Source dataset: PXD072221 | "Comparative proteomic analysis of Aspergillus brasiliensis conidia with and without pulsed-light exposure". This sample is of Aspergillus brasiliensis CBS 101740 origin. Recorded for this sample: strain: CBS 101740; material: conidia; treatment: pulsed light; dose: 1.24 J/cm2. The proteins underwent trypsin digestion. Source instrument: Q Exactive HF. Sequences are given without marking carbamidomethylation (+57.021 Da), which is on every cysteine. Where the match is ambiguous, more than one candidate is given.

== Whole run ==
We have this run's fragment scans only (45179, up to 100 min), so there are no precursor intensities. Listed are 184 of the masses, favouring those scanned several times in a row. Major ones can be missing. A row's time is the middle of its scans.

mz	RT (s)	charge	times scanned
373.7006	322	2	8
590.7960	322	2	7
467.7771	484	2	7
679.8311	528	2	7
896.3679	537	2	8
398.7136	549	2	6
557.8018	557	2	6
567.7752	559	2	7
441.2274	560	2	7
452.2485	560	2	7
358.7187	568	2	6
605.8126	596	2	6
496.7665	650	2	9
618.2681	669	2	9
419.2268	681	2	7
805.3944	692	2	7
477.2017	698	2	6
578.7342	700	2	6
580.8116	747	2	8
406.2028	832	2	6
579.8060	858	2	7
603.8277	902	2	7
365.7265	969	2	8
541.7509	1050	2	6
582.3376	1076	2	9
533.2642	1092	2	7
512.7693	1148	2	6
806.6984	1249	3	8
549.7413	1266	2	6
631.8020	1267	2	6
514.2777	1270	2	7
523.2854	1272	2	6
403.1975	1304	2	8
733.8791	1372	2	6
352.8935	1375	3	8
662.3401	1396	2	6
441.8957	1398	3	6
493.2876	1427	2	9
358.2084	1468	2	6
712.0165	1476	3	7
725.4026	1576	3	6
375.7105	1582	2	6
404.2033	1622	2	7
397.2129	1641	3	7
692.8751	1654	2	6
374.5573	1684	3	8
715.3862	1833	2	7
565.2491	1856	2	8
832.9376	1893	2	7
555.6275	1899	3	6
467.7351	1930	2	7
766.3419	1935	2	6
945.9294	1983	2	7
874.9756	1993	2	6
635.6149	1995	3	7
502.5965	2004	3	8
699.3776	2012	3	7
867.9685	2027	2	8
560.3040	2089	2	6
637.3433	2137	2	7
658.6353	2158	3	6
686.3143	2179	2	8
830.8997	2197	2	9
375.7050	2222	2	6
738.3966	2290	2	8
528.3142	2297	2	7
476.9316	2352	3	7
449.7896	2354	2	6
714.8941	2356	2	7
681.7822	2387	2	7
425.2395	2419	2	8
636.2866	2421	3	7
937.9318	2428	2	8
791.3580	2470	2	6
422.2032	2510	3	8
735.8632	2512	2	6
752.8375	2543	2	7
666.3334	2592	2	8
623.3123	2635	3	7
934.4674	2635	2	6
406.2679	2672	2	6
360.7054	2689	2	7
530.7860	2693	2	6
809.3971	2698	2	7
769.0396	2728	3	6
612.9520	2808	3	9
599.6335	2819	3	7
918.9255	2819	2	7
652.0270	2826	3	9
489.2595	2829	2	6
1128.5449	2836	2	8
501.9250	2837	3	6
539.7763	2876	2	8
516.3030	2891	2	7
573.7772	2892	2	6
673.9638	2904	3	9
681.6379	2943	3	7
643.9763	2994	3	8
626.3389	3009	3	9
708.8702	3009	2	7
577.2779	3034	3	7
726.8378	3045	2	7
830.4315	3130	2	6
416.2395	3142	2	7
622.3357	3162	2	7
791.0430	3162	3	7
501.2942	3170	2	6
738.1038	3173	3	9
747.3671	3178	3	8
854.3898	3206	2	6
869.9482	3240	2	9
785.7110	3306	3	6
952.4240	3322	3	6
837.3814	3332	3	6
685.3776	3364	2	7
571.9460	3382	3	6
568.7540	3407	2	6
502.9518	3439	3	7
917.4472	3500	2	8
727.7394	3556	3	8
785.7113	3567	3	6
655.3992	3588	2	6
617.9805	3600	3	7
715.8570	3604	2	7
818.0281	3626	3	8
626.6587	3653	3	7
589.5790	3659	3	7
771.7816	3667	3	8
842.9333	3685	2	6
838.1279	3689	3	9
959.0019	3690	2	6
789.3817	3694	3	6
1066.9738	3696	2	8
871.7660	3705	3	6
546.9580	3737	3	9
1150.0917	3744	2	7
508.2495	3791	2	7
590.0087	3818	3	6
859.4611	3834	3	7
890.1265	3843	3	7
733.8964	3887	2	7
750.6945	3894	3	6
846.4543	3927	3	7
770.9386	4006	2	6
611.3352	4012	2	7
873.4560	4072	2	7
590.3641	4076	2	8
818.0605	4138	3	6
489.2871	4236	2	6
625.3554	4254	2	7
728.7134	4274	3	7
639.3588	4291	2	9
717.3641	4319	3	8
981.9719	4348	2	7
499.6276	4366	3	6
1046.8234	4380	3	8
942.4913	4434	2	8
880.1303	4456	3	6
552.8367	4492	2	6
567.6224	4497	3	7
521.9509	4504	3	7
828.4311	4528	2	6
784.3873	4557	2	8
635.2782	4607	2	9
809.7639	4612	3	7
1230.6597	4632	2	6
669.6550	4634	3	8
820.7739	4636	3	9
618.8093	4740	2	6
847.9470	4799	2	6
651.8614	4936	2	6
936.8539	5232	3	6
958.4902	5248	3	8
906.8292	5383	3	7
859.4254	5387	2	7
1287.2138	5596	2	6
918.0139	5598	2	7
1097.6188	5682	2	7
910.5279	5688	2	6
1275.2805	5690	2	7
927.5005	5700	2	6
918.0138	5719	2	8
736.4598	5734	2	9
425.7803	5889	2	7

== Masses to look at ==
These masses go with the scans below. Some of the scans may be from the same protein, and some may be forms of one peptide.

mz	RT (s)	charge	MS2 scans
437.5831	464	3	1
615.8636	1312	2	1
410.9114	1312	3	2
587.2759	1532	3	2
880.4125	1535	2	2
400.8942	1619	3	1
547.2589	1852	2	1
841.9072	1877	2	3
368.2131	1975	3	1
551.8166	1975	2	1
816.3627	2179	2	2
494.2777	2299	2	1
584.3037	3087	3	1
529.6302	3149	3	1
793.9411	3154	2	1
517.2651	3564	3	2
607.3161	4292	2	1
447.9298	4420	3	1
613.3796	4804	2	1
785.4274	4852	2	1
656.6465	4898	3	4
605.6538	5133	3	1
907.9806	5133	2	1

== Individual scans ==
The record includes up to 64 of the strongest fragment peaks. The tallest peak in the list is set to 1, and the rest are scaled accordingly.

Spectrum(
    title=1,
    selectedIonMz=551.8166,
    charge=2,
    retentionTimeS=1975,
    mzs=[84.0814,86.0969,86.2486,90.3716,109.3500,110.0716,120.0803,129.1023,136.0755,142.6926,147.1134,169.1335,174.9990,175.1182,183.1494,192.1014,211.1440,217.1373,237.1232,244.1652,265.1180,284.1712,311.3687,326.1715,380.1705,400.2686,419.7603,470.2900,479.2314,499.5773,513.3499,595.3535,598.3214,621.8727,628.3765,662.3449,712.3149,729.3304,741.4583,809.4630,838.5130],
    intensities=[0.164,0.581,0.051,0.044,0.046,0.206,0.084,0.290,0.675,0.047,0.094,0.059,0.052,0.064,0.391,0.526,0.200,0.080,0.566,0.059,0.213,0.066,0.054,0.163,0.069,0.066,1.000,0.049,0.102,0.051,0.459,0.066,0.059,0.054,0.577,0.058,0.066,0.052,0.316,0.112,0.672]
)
Peak annotations:
84.0814,imm. K-NH3
86.0969,imm. L/I
129.1023,y1-H2O
136.0755,imm. Y
147.1134,y1
183.1494,PL-CO internal
211.1440,PL internal
237.1232,a2
244.1652,y2
265.1180,b2
326.1715,PLD internal
400.2686,y3
419.7603,y7++
513.3499,y4
595.3535,PLDLR internal
628.3765,y5
741.4583,y6
838.5130,y7
Top hit: YTPLDLRPK
Assignment confidence: 0.99
From: 60S ribosomal protein L35 (ASPBRDRAFT_29073, A0A1L9UQG0)

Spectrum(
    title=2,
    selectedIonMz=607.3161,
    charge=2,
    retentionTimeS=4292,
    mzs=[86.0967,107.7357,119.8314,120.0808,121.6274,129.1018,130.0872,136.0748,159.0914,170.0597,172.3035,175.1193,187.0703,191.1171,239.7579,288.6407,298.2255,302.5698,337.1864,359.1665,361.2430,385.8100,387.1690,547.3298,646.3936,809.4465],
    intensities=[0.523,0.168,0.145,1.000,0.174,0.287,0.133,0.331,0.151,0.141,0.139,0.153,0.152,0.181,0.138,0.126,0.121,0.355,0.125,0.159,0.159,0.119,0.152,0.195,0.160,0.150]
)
Peak annotations:
86.0967,imm. L/I
120.0808,imm. F
129.1018,y1-H2O
130.0872,y1-NH3
136.0748,imm. Y
159.0914,imm. W
187.0703,b2
361.2430,y3
387.1690,b4-H2O
547.3298,y4
646.3936,y5
809.4465,y6
Top hit: EGAFYVWTLK
Assignment confidence: 0.99
From: Spermatogenesis-associated protein 20-like TRX domain-containing protein (ASPBRDRAFT_194611, A0A1L9UPU2)

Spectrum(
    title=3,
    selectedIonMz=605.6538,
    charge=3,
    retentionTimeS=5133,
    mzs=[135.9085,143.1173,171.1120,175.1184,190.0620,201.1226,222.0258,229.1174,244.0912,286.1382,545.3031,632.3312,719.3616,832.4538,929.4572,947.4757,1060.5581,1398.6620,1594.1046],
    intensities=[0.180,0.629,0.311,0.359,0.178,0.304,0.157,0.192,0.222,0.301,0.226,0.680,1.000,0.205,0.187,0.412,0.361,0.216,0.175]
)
Peak annotations:
143.1173,a2
171.1120,b2
175.1184,y1
201.1226,LS internal
229.1174,ID internal
244.0912,DQ internal
286.1382,b3
545.3031,y4
632.3312,y5
719.3616,y6
832.4538,y7
929.4572,y8-H2O
947.4757,y8
1060.5581,y9
Top hit: GIDLDQLLDLSSEQLR
Assignment confidence: 0.99
From: 40S ribosomal protein S15 (ASPBRDRAFT_55120, A0A1L9UJL8)

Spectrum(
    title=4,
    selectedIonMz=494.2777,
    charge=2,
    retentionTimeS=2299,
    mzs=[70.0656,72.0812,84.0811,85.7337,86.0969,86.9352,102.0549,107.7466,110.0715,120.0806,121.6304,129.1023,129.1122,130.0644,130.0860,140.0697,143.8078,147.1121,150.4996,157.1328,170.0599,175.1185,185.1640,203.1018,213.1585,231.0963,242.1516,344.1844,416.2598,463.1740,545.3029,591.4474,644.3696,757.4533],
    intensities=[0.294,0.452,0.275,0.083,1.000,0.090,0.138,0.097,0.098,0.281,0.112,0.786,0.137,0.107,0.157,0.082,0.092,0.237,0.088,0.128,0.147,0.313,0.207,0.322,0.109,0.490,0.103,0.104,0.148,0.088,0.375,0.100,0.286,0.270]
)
Peak annotations:
72.0812,imm. V
86.0969,imm. L/I
102.0549,imm. E
129.1122,imm. R
175.1185,y1
185.1640,LV-CO internal
203.1018,a2
213.1585,LV internal
231.0963,b2
344.1844,b3
416.2598,y4
545.3029,y5
644.3696,y6
757.4533,y7
Top hit: TELVEAIGR
Assignment confidence: 0.99
From: NmrA-like domain-containing protein (ASPBRDRAFT_436159, A0A1L9U2R2)

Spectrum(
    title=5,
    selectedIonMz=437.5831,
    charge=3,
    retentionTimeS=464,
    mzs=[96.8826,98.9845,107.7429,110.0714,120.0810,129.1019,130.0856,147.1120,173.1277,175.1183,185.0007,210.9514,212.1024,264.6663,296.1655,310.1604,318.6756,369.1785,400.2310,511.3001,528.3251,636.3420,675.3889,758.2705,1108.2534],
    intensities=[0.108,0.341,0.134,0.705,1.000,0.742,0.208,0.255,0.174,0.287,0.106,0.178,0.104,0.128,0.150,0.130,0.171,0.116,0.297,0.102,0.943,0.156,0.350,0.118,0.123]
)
Peak annotations:
110.0714,imm. H
120.0810,b2-H2O++
129.1019,y1-H2O
130.0856,y1-NH3
147.1120,y1
264.6663,y4++
310.1604,b5-NH3++
318.6756,b5++
369.1785,b3-NH3
511.3001,y4-NH3
528.3251,y4
636.3420,b5
675.3889,y5
Top hit: KQEIHFPQRK
Assignment confidence: 0.90
From: 60S ribosomal protein L35 (ASPBRDRAFT_29073, A0A1L9UQG0)

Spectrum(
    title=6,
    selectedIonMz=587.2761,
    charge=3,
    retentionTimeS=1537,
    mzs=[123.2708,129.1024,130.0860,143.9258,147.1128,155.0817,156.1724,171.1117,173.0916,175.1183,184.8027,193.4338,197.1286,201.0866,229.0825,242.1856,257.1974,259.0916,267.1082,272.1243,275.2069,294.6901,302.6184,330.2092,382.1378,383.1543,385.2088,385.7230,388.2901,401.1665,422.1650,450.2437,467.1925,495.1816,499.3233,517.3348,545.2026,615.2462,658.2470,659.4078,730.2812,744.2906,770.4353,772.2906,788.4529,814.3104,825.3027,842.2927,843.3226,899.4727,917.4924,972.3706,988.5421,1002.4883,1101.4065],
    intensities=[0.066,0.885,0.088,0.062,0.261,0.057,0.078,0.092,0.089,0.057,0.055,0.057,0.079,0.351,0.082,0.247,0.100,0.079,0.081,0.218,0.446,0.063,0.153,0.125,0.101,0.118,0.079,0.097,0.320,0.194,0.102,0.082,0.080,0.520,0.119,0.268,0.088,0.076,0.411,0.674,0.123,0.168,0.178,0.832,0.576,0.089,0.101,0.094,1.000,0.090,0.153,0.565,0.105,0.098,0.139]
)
Peak annotations:
129.1024,y1-H2O
130.0860,y1-NH3
147.1128,y1
201.0866,a2
229.0825,b2
242.1856,IK internal
257.1974,y2-H2O
259.0916,EE internal
267.1082,EH internal
272.1243,EAA internal
275.2069,y2
294.6901,y5++
330.2092,y6++
382.1378,DEH internal
385.2088,AAEI internal
385.7230,y7-H2O++
388.2901,y3
401.1665,AEEA internal
422.1650,b7++
450.2437,y8-H2O++
495.1816,b4
499.3233,y4-H2O
517.3348,y4
545.2026,DEHY internal
658.2470,b5
659.4078,y6
744.2906,a6
770.4353,y7-H2O
772.2906,b6
788.4529,y7
825.3027,b7-H2O
843.3226,b7
899.4727,y8-H2O
917.4924,y8
972.3706,b8
988.5421,y9
1101.4065,b9
Top hit: [+42.0106]-ADEHYNAEEAAEIKK
Assignment confidence: 0.99
From: 40S ribosomal protein S15 (ASPBRDRAFT_55120, A0A1L9UJL8)

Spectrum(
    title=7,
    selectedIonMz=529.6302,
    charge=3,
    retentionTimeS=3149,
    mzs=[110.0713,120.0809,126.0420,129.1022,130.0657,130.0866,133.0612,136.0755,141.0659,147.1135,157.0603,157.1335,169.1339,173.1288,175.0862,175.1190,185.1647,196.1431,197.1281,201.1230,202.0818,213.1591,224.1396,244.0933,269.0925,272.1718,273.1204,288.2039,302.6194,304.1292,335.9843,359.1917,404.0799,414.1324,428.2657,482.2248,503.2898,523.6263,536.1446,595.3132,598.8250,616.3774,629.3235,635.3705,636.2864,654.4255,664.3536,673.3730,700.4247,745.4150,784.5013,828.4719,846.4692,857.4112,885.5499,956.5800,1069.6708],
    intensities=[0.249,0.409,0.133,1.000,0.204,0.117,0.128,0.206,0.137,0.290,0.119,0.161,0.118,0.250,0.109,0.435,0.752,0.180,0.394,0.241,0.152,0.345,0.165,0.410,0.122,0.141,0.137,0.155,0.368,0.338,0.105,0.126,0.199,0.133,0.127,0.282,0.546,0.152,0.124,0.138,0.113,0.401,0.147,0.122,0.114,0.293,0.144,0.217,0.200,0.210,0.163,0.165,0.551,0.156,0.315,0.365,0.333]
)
Peak annotations:
175.1190,y1
224.1396,b2-H2O
288.2039,y2
359.1917,KTE internal
482.2248,b4-H2O
503.2898,y4
523.6263,parent-H2O+++
595.3132,b5-H2O
616.3774,y5
664.3536,y11-H2O++
673.3730,y11++
745.4150,y6
828.4719,y7-H2O
846.4692,y7
Top hit: QLEELKTELSQLR
Assignment confidence: 0.99
From: 60S ribosomal protein L35 (ASPBRDRAFT_29073, A0A1L9UQG0)

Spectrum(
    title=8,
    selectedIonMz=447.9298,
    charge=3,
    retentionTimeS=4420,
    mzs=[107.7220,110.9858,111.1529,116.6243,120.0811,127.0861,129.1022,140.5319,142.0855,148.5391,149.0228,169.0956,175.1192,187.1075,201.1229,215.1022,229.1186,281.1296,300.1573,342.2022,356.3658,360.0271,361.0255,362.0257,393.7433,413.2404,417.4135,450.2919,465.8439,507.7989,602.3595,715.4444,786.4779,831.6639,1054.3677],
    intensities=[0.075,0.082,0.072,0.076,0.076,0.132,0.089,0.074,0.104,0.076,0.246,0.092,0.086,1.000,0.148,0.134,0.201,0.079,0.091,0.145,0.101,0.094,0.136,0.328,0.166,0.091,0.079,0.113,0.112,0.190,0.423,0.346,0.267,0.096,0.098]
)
Peak annotations:
175.1192,y1
187.1075,a2
201.1229,LD-CO internal
215.1022,b2
229.1186,LD internal
342.2022,LDL internal
393.7433,y7++
413.2404,LDLA internal
507.7989,y9++
602.3595,y5
715.4444,y6
786.4779,y7
Top hit: DVLDLALGKLER
Assignment confidence: 0.99
From: Transcription elongation factor Spt6 (ASPBRDRAFT_168088, A0A1L9V3E8)

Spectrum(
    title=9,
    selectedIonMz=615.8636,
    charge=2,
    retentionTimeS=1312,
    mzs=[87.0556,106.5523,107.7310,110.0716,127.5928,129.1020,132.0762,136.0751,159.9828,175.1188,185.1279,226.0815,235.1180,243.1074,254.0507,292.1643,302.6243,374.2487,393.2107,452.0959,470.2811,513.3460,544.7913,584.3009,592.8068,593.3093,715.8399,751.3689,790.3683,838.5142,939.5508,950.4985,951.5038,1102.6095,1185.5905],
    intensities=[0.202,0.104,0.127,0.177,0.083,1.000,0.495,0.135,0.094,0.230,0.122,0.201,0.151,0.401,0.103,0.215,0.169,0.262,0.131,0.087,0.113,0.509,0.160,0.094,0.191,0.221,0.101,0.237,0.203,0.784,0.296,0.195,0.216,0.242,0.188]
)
Compared with scan 1, the neutral mass is about 128.09 Da heavier. Recurring here: scan 1's y4 and y7. Moved by the same mass: scan 1's b2 to 393.2107 (b3 here).
Peak annotations:
129.1020,y1-H2O
136.0751,imm. Y
292.1643,b2
393.2107,b3
470.2811,y8++
513.3460,y4
838.5142,y7
939.5508,y8
1102.6095,y9
Top hit: KYTPLDLRPK
Assignment confidence: 0.90
From: 60S ribosomal protein L35 (ASPBRDRAFT_29073, A0A1L9UQG0)

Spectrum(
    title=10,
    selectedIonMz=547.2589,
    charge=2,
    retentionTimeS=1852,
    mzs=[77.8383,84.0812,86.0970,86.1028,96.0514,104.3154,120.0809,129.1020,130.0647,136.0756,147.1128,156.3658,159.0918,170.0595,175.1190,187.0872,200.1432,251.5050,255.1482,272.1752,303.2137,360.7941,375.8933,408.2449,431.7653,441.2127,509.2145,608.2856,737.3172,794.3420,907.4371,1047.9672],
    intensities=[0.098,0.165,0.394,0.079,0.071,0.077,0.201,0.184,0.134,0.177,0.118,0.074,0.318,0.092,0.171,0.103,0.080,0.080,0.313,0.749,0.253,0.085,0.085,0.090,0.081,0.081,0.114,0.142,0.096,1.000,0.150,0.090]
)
Peak annotations:
86.0970,imm. L/I
159.0918,imm. W
175.1190,y1
272.1752,a2
509.2145,y4
608.2856,y5
737.3172,y6
794.3420,y7
907.4371,y8
Top hit: WIGEVSCSR
Assignment confidence: 0.99
From: MARVEL domain-containing protein (ASPBRDRAFT_52225, A0A1L9UYM4)

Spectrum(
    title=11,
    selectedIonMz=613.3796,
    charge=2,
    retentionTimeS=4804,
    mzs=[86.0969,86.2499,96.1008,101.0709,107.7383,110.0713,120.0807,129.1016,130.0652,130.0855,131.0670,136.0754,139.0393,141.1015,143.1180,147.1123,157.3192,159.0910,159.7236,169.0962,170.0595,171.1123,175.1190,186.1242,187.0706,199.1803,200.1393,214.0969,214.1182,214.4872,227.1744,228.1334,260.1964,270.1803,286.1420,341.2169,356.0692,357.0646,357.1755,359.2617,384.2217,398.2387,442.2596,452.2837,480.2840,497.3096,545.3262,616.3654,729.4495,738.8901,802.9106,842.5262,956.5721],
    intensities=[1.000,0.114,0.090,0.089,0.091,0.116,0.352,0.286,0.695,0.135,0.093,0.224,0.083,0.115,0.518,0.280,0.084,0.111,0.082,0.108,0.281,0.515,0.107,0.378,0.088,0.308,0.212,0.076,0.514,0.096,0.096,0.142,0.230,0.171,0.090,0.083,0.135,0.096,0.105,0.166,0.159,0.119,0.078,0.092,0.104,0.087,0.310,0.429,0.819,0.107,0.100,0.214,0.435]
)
Peak annotations:
86.0969,imm. L/I
129.1016,y1-H2O
130.0855,y1-NH3
143.1180,a2
147.1123,y1
171.1123,b2
186.1242,VN-CO internal
187.0706,GE internal
199.1803,IL-CO internal
200.1393,NI-CO internal
214.1182,VN internal
227.1744,IL internal
228.1334,NI internal
260.1964,y2
270.1803,b3
341.2169,NIL internal
357.1755,AGEV internal
359.2617,y3
384.2217,b4
480.2840,b5-NH3
497.3096,b5
545.3262,y5
616.3654,y6
729.4495,y7
842.5262,y8
956.5721,y9
Top hit: GLVNILAGEVLK
Assignment confidence: 0.99
From: Uncharacterized protein (ASPBRDRAFT_113811, A0A1L9V2W0)

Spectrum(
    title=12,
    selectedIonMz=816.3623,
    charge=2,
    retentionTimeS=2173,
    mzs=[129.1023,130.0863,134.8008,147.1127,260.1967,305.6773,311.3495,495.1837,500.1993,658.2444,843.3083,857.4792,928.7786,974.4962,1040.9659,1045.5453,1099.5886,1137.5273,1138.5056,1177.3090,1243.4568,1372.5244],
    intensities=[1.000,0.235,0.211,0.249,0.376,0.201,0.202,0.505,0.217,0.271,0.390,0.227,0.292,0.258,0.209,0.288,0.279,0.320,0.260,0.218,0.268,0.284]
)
Compared with scan 6, this peptide measures about 128.10 Da lighter. The peaks in common include that scan's b4, b5 and y1. Moved by the same mass: that scan's y3 to 260.1967 (y2 here).
Peak annotations:
129.1023,y1-H2O
130.0863,y1-NH3
147.1127,y1
260.1967,y2
495.1837,b4
658.2444,b5
1137.5273,y10
1372.5244,b12
Top hit: [+42.0106]-ADEHYNAEEAAEIK
Assignment confidence: 0.90
From: 40S ribosomal protein S15 (ASPBRDRAFT_55120, A0A1L9UJL8)

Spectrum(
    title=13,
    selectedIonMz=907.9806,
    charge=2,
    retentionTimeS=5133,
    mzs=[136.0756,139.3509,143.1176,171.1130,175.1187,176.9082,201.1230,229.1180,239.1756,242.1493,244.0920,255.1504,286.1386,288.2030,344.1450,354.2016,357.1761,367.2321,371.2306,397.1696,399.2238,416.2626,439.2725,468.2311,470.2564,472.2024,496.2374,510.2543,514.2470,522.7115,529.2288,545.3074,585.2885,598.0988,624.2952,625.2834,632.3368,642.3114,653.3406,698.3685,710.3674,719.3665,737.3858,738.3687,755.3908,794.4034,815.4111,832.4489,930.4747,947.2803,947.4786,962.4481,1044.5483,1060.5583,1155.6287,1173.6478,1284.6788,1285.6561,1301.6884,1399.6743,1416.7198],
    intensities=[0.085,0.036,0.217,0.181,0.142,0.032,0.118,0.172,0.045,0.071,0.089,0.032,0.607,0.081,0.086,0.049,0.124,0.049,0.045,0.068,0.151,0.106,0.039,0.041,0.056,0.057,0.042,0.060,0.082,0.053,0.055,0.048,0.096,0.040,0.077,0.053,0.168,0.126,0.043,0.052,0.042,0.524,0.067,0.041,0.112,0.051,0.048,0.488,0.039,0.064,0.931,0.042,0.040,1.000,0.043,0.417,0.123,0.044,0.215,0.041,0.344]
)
The same neutral mass as scan 3, in a different charge state and at about the same time. The peaks in common include scan 3's b3, y1, y4, y5, y6, y7, y8 and y9.
Peak annotations:
143.1176,a2
171.1130,b2
175.1187,y1
201.1230,LS internal
229.1180,ID internal
242.1493,QL internal
244.0920,DQ internal
286.1386,b3
288.2030,y2
344.1450,DLD internal
357.1761,LDQ internal
371.2306,a4
399.2238,b4
416.2626,y3
472.2024,DLDQ internal
496.2374,b5-H2O
514.2470,b5
545.3074,y4
624.2952,b6-H2O
625.2834,b6-NH3
632.3368,y5
642.3114,b6
719.3665,y6
737.3858,b7-H2O
738.3687,b7-NH3
755.3908,b7
832.4489,y7
947.4786,y8
1060.5583,y9
1155.6287,y10-H2O
1173.6478,y10
1284.6788,y11-NH3
1301.6884,y11
1399.6743,b13
1416.7198,y12
Top hit: GIDLDQLLDLSSEQLR
Assignment confidence: 0.99
From: 40S ribosomal protein S15 (ASPBRDRAFT_55120, A0A1L9UJL8)

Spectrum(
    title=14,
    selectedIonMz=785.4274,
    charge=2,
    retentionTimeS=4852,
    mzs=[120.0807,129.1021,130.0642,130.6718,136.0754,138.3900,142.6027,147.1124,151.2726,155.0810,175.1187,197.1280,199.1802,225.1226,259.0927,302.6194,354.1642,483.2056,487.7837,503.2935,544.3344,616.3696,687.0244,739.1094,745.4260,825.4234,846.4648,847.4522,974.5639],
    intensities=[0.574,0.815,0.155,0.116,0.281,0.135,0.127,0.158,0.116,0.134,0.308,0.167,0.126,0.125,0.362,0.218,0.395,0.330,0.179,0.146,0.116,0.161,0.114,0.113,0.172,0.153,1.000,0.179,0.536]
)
Relative to scan 7, this peptide measures about 17.03 Da lighter. The peaks in common include scan 7's y1, y4, y5, y6 and y7.
Peak annotations:
175.1187,y1
197.1280,a2
225.1226,b2
259.0927,EE internal
354.1642,b3
483.2056,b4
487.7837,y8++
503.2935,y4
544.3344,y9++
616.3696,y5
745.4260,y6
825.4234,b7
846.4648,y7
974.5639,y8
Top hit: [-17.0265]-QLEELKTELSQLR
Assignment confidence: 0.99
From: 60S ribosomal protein L35 (ASPBRDRAFT_29073, A0A1L9UQG0)

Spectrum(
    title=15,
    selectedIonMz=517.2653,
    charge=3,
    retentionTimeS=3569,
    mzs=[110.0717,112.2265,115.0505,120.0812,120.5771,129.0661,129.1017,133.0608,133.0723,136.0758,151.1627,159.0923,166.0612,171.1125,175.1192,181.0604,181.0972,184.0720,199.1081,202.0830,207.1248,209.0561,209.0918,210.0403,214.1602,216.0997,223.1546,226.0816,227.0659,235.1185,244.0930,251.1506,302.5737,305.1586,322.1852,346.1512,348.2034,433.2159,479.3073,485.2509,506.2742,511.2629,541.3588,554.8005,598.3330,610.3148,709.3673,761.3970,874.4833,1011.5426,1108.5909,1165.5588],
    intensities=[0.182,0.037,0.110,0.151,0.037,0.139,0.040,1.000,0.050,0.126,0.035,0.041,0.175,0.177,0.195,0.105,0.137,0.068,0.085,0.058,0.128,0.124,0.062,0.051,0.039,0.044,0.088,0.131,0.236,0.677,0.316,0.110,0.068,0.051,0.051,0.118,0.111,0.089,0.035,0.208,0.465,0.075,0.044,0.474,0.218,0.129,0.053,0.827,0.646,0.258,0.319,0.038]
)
Peak annotations:
110.0717,imm. H
120.0812,imm. F
136.0758,imm. Y
171.1125,PT-CO internal
175.1192,y1
181.0972,PT-H2O internal
199.1081,PT internal
207.1248,PH-CO internal
216.0997,a2
223.1546,HI-CO internal
226.0816,b2-H2O
227.0659,b2-NH3
235.1185,PH internal
244.0930,b2
251.1506,HI internal
305.1586,y2-NH3
322.1852,y2
348.2034,PHI internal
433.2159,PTPH internal
485.2509,y3
506.2742,y7++
511.2629,parent-H2O+++
554.8005,y8++
598.3330,y4
709.3673,y11-NH3++
761.3970,y5
874.4833,y6
1011.5426,y7
1108.5909,y8
Top hit: N[+0.9840]QPTPHIYLYFR
Assignment confidence: 0.70
Other candidates: NQ[+0.9840]PTPHIYLYFR (0.20)
From: Uncharacterized protein (ASPBRDRAFT_113811, A0A1L9V2W0)

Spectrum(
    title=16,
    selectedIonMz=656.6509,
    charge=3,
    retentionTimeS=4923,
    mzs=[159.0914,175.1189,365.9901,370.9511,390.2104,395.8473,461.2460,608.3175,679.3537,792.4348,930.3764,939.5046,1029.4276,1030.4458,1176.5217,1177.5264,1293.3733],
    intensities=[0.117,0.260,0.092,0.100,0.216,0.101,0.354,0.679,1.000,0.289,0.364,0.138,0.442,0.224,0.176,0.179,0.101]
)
Peak annotations:
159.0914,imm. W
175.1189,y1
390.2104,y3
461.2460,y4
608.3175,y5
679.3537,y6
792.4348,y7
930.3764,b8
939.5046,y8
1176.5217,b10
1177.5264,b10 M+1
Top hit: FSDGHWEAVFLAFASQR
Assignment confidence: 0.99
From: Uncharacterized protein (ASPBRDRAFT_113811, A0A1L9V2W0)

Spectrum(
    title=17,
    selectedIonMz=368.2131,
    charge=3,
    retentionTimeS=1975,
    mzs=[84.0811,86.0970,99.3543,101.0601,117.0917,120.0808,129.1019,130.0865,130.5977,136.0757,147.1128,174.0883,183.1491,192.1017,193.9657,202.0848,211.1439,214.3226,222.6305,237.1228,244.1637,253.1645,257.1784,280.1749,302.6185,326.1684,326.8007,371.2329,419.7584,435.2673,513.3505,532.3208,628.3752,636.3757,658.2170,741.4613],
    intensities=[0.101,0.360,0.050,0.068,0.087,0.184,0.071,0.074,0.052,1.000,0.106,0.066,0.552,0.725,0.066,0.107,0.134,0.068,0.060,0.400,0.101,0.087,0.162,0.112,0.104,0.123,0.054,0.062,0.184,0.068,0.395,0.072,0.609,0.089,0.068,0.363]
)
The same neutral mass as scan 1, in a different charge state and at about the same time. Recurring here: that scan's y1, y2, y4, y5, y6 and y7++.
Peak annotations:
84.0811,imm. K-NH3
86.0970,imm. L/I
129.1019,y1-H2O
130.0865,y1-NH3
136.0757,imm. Y
147.1128,y1
183.1491,PL-CO internal
211.1439,PL internal
237.1228,a2
244.1637,y2
257.1784,y4++
280.1749,y7+++
326.1684,PLD internal
371.2329,y6++
419.7584,y7++
513.3505,y4
628.3752,y5
741.4613,y6
Top hit: YTPLDLRPK
Assignment confidence: 0.99
From: 60S ribosomal protein L35 (ASPBRDRAFT_29073, A0A1L9UQG0)

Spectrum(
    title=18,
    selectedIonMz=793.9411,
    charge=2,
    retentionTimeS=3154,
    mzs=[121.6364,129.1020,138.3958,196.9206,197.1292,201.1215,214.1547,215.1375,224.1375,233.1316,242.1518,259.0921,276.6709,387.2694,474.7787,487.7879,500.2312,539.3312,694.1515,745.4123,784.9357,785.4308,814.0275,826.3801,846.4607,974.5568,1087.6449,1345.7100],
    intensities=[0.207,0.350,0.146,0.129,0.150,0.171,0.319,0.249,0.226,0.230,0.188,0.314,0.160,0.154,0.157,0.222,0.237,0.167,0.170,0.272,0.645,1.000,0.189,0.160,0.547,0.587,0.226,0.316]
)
Against scan 14, this peptide measures about 17.03 Da heavier. The peaks in common include scan 14's y6, y7, y8 and y8++. Moved by the same mass: scan 14's b2 to 242.1518, b4 to 500.2312.
Peak annotations:
201.1215,LS internal
214.1547,a2
224.1375,b2-H2O
242.1518,b2
259.0921,EE internal
487.7879,y8++
500.2312,b4
745.4123,y6
784.9357,parent-H2O++
785.4308,parent-NH3++
846.4607,y7
974.5568,y8
1087.6449,y9
1345.7100,y11
Top hit: QLEELKTELSQLR
Assignment confidence: 0.90
From: 60S ribosomal protein L35 (ASPBRDRAFT_29073, A0A1L9UQG0)

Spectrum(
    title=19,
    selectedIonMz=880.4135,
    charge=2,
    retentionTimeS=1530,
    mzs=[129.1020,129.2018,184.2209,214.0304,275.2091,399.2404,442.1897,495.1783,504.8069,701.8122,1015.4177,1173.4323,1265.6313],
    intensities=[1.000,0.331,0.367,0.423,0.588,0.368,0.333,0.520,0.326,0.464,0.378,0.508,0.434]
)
Compared with scan 12, this peptide measures about 128.10 Da heavier. The peaks in common include scan 12's b4. Shifted by that mass: that scan's y1 to 275.2091 (y2 here), y10 to 1265.6313 (y11 here).
Peak annotations:
129.1020,y1-H2O
275.2091,y2
495.1783,b4
1265.6313,y11
Top hit: [+42.0106]-ADEHYNAEEAAEIKK
Assignment confidence: 0.60
Other candidates: other (0.40)
From: 40S ribosomal protein S15 (ASPBRDRAFT_55120, A0A1L9UJL8), if the peptide is right

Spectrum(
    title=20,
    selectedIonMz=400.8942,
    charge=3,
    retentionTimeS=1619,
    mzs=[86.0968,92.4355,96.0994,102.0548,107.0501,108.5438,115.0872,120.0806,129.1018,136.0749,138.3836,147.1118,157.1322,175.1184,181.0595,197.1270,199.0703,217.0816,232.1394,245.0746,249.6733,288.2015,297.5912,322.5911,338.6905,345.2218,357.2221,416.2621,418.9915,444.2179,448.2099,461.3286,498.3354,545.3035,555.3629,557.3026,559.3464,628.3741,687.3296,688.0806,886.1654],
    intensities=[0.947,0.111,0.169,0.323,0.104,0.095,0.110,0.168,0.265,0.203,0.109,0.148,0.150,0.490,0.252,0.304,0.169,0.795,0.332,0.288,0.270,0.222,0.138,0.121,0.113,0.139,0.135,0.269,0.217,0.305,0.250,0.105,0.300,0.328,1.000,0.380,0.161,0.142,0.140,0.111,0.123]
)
Relative to scan 4, the neutral mass is about 213.12 Da heavier. The peaks in common include that scan's y1, y4 and y5. Shifted by that mass: that scan's b2 to 444.2179 (b4 here), b3 to 557.3026 (b5 here).
Peak annotations:
86.0968,imm. L/I
102.0548,imm. E
175.1184,y1
232.1394,y2
345.2218,y3
416.2621,y4
444.2179,b4
545.3035,y5
557.3026,b5
Top hit: GRTELVEAIGR
Assignment confidence: 0.99
From: NmrA-like domain-containing protein (ASPBRDRAFT_436159, A0A1L9U2R2)

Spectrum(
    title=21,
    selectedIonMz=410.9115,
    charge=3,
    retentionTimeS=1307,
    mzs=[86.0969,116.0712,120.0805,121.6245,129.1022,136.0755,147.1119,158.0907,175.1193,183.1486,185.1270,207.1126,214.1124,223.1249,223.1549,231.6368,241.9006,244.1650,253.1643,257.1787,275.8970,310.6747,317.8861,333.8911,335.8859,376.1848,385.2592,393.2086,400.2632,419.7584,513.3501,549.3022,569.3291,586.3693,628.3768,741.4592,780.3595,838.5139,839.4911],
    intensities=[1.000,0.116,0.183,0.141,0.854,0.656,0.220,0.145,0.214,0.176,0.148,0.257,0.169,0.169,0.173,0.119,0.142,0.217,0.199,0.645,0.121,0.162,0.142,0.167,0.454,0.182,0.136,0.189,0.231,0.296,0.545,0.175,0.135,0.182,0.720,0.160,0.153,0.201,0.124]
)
The same neutral mass as scan 9, in a different charge state and at about the same time. Recurring here: scan 9's b3, y4 and y7.
Peak annotations:
86.0969,imm. L/I
129.1022,y1-H2O
136.0755,imm. Y
147.1119,y1
244.1650,y2
257.1787,y4++
376.1848,b3-NH3
393.2086,b3
400.2632,y3
419.7584,y7++
513.3501,y4
628.3768,y5
741.4592,y6
838.5139,y7
Top hit: KYTPLDLRPK
Assignment confidence: 0.99
From: 60S ribosomal protein L35 (ASPBRDRAFT_29073, A0A1L9UQG0)

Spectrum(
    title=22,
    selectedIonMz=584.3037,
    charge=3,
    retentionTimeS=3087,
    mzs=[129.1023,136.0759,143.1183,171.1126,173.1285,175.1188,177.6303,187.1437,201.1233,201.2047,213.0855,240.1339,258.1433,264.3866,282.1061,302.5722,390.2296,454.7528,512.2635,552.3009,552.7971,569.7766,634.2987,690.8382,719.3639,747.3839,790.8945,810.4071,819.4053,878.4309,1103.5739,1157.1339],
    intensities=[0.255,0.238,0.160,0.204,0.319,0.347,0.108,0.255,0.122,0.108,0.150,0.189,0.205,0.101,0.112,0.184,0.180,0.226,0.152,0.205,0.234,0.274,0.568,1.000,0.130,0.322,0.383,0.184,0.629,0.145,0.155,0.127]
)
Peak annotations:
136.0759,imm. Y
143.1183,a2
171.1126,b2
173.1285,SL-CO internal
175.1188,y1
201.1233,SL internal
240.1339,b3-H2O
258.1433,b3
390.2296,y6++
454.7528,y7++
512.2635,y8++
569.7766,y9++
634.2987,y10++
690.8382,y11++
747.3839,y12++
790.8945,y13++
810.4071,y14-H2O++
819.4053,y14++
Top hit: LGSLLEDDEYRTLAR
Assignment confidence: 0.99
From: Spermatogenesis-associated protein 20-like TRX domain-containing protein (ASPBRDRAFT_194611, A0A1L9UPU2)

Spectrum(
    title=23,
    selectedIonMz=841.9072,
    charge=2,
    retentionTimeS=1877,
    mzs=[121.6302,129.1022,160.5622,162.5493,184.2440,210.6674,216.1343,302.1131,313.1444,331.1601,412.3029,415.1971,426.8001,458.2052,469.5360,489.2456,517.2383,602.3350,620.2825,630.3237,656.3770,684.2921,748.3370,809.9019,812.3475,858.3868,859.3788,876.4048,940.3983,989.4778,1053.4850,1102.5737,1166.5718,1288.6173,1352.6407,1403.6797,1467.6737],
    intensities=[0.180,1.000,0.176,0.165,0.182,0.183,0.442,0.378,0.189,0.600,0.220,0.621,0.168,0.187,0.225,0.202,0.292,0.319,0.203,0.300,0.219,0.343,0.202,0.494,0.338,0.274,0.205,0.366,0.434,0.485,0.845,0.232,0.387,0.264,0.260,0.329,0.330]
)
Peak annotations:
129.1022,y1-H2O
216.1343,b2
630.3237,b5
1053.4850,y8
1467.6737,y11
Top hit: KSEERDEFESWIK
Assignment confidence: 0.60
Other candidates: other (0.40)
From: Uncharacterized protein (ASPBRDRAFT_39984, A0A1L9USS4), if the peptide is right

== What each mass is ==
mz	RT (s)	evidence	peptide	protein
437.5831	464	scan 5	KQEIHFPQRK	60S ribosomal protein L35 (A0A1L9UQG0)
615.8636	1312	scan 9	KYTPLDLRPK	60S ribosomal protein L35 (A0A1L9UQG0)
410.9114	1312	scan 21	KYTPLDLRPK	60S ribosomal protein L35 (A0A1L9UQG0)
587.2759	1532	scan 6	[+42.0106]-ADEHYNAEEAAEIKK	40S ribosomal protein S15 (A0A1L9UJL8)
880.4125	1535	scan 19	[+42.0106]-ADEHYNAEEAAEIKK (uncertain)	40S ribosomal protein S15 (A0A1L9UJL8), if the peptide is right
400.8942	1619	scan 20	GRTELVEAIGR	NmrA-like domain-containing protein (A0A1L9U2R2)
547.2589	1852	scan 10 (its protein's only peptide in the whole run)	WIGEVSCSR	MARVEL domain-containing protein (A0A1L9UYM4) (rests on one peptide)
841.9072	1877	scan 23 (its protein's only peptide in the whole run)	KSEERDEFESWIK (uncertain)	Uncharacterized protein (A0A1L9USS4), if the peptide is right (rests on one peptide)
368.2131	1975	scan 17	YTPLDLRPK	60S ribosomal protein L35 (A0A1L9UQG0)
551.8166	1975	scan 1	YTPLDLRPK	60S ribosomal protein L35 (A0A1L9UQG0)
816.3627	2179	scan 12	[+42.0106]-ADEHYNAEEAAEIK	40S ribosomal protein S15 (A0A1L9UJL8)
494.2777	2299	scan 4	TELVEAIGR	NmrA-like domain-containing protein (A0A1L9U2R2)
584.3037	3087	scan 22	LGSLLEDDEYRTLAR	Spermatogenesis-associated protein 20-like TRX domain-containing protein (A0A1L9UPU2)
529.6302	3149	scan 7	QLEELKTELSQLR	60S ribosomal protein L35 (A0A1L9UQG0)
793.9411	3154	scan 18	QLEELKTELSQLR	60S ribosomal protein L35 (A0A1L9UQG0)
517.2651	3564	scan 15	N[+0.9840]QPTPHIYLYFR (uncertain)	Uncharacterized protein (A0A1L9V2W0)
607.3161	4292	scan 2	EGAFYVWTLK	Spermatogenesis-associated protein 20-like TRX domain-containing protein (A0A1L9UPU2)
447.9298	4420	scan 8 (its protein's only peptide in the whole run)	DVLDLALGKLER	Transcription elongation factor Spt6 (A0A1L9V3E8) (rests on one peptide)
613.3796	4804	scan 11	GLVNILAGEVLK	Uncharacterized protein (A0A1L9V2W0)
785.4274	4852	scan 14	[-17.0265]-QLEELKTELSQLR	60S ribosomal protein L35 (A0A1L9UQG0)
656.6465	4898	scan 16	FSDGHWEAVFLAFASQR	Uncharacterized protein (A0A1L9V2W0)
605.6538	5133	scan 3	GIDLDQLLDLSSEQLR	40S ribosomal protein S15 (A0A1L9UJL8)
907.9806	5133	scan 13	GIDLDQLLDLSSEQLR	40S ribosomal protein S15 (A0A1L9UJL8)

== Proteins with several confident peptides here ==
- Scans 1, 5, 7, 9, 14, 17, 18 and 21: 4 peptides of 60S ribosomal protein L35 (ASPBRDRAFT_29073, A0A1L9UQG0). These scans cover residues 21-33, 98-107 and 130-139 of its 144 residues.
- Scans 2 and 22: 2 peptides of Spermatogenesis-associated protein 20-like TRX domain-containing protein (ASPBRDRAFT_194611, A0A1L9UPU2). These scans cover residues 373-382 and 629-643 of its 784 residues.
- Scans 3, 6, 12 and 13: 3 peptides of 40S ribosomal protein S15 (ASPBRDRAFT_55120, A0A1L9UJL8). These scans cover residues 2-16 and 27-42 of its 153 residues. Scan 19 may belong here too.
- Scans 4 and 20: 2 peptides of NmrA-like domain-containing protein (ASPBRDRAFT_436159, A0A1L9U2R2). These scans cover residues 289-299 of its 304 residues.
- Scans 11, 15 and 16: 3 peptides of Uncharacterized protein (ASPBRDRAFT_113811, A0A1L9V2W0). These scans cover residues 22-33, 122-133 and 199-215 of its 240 residues.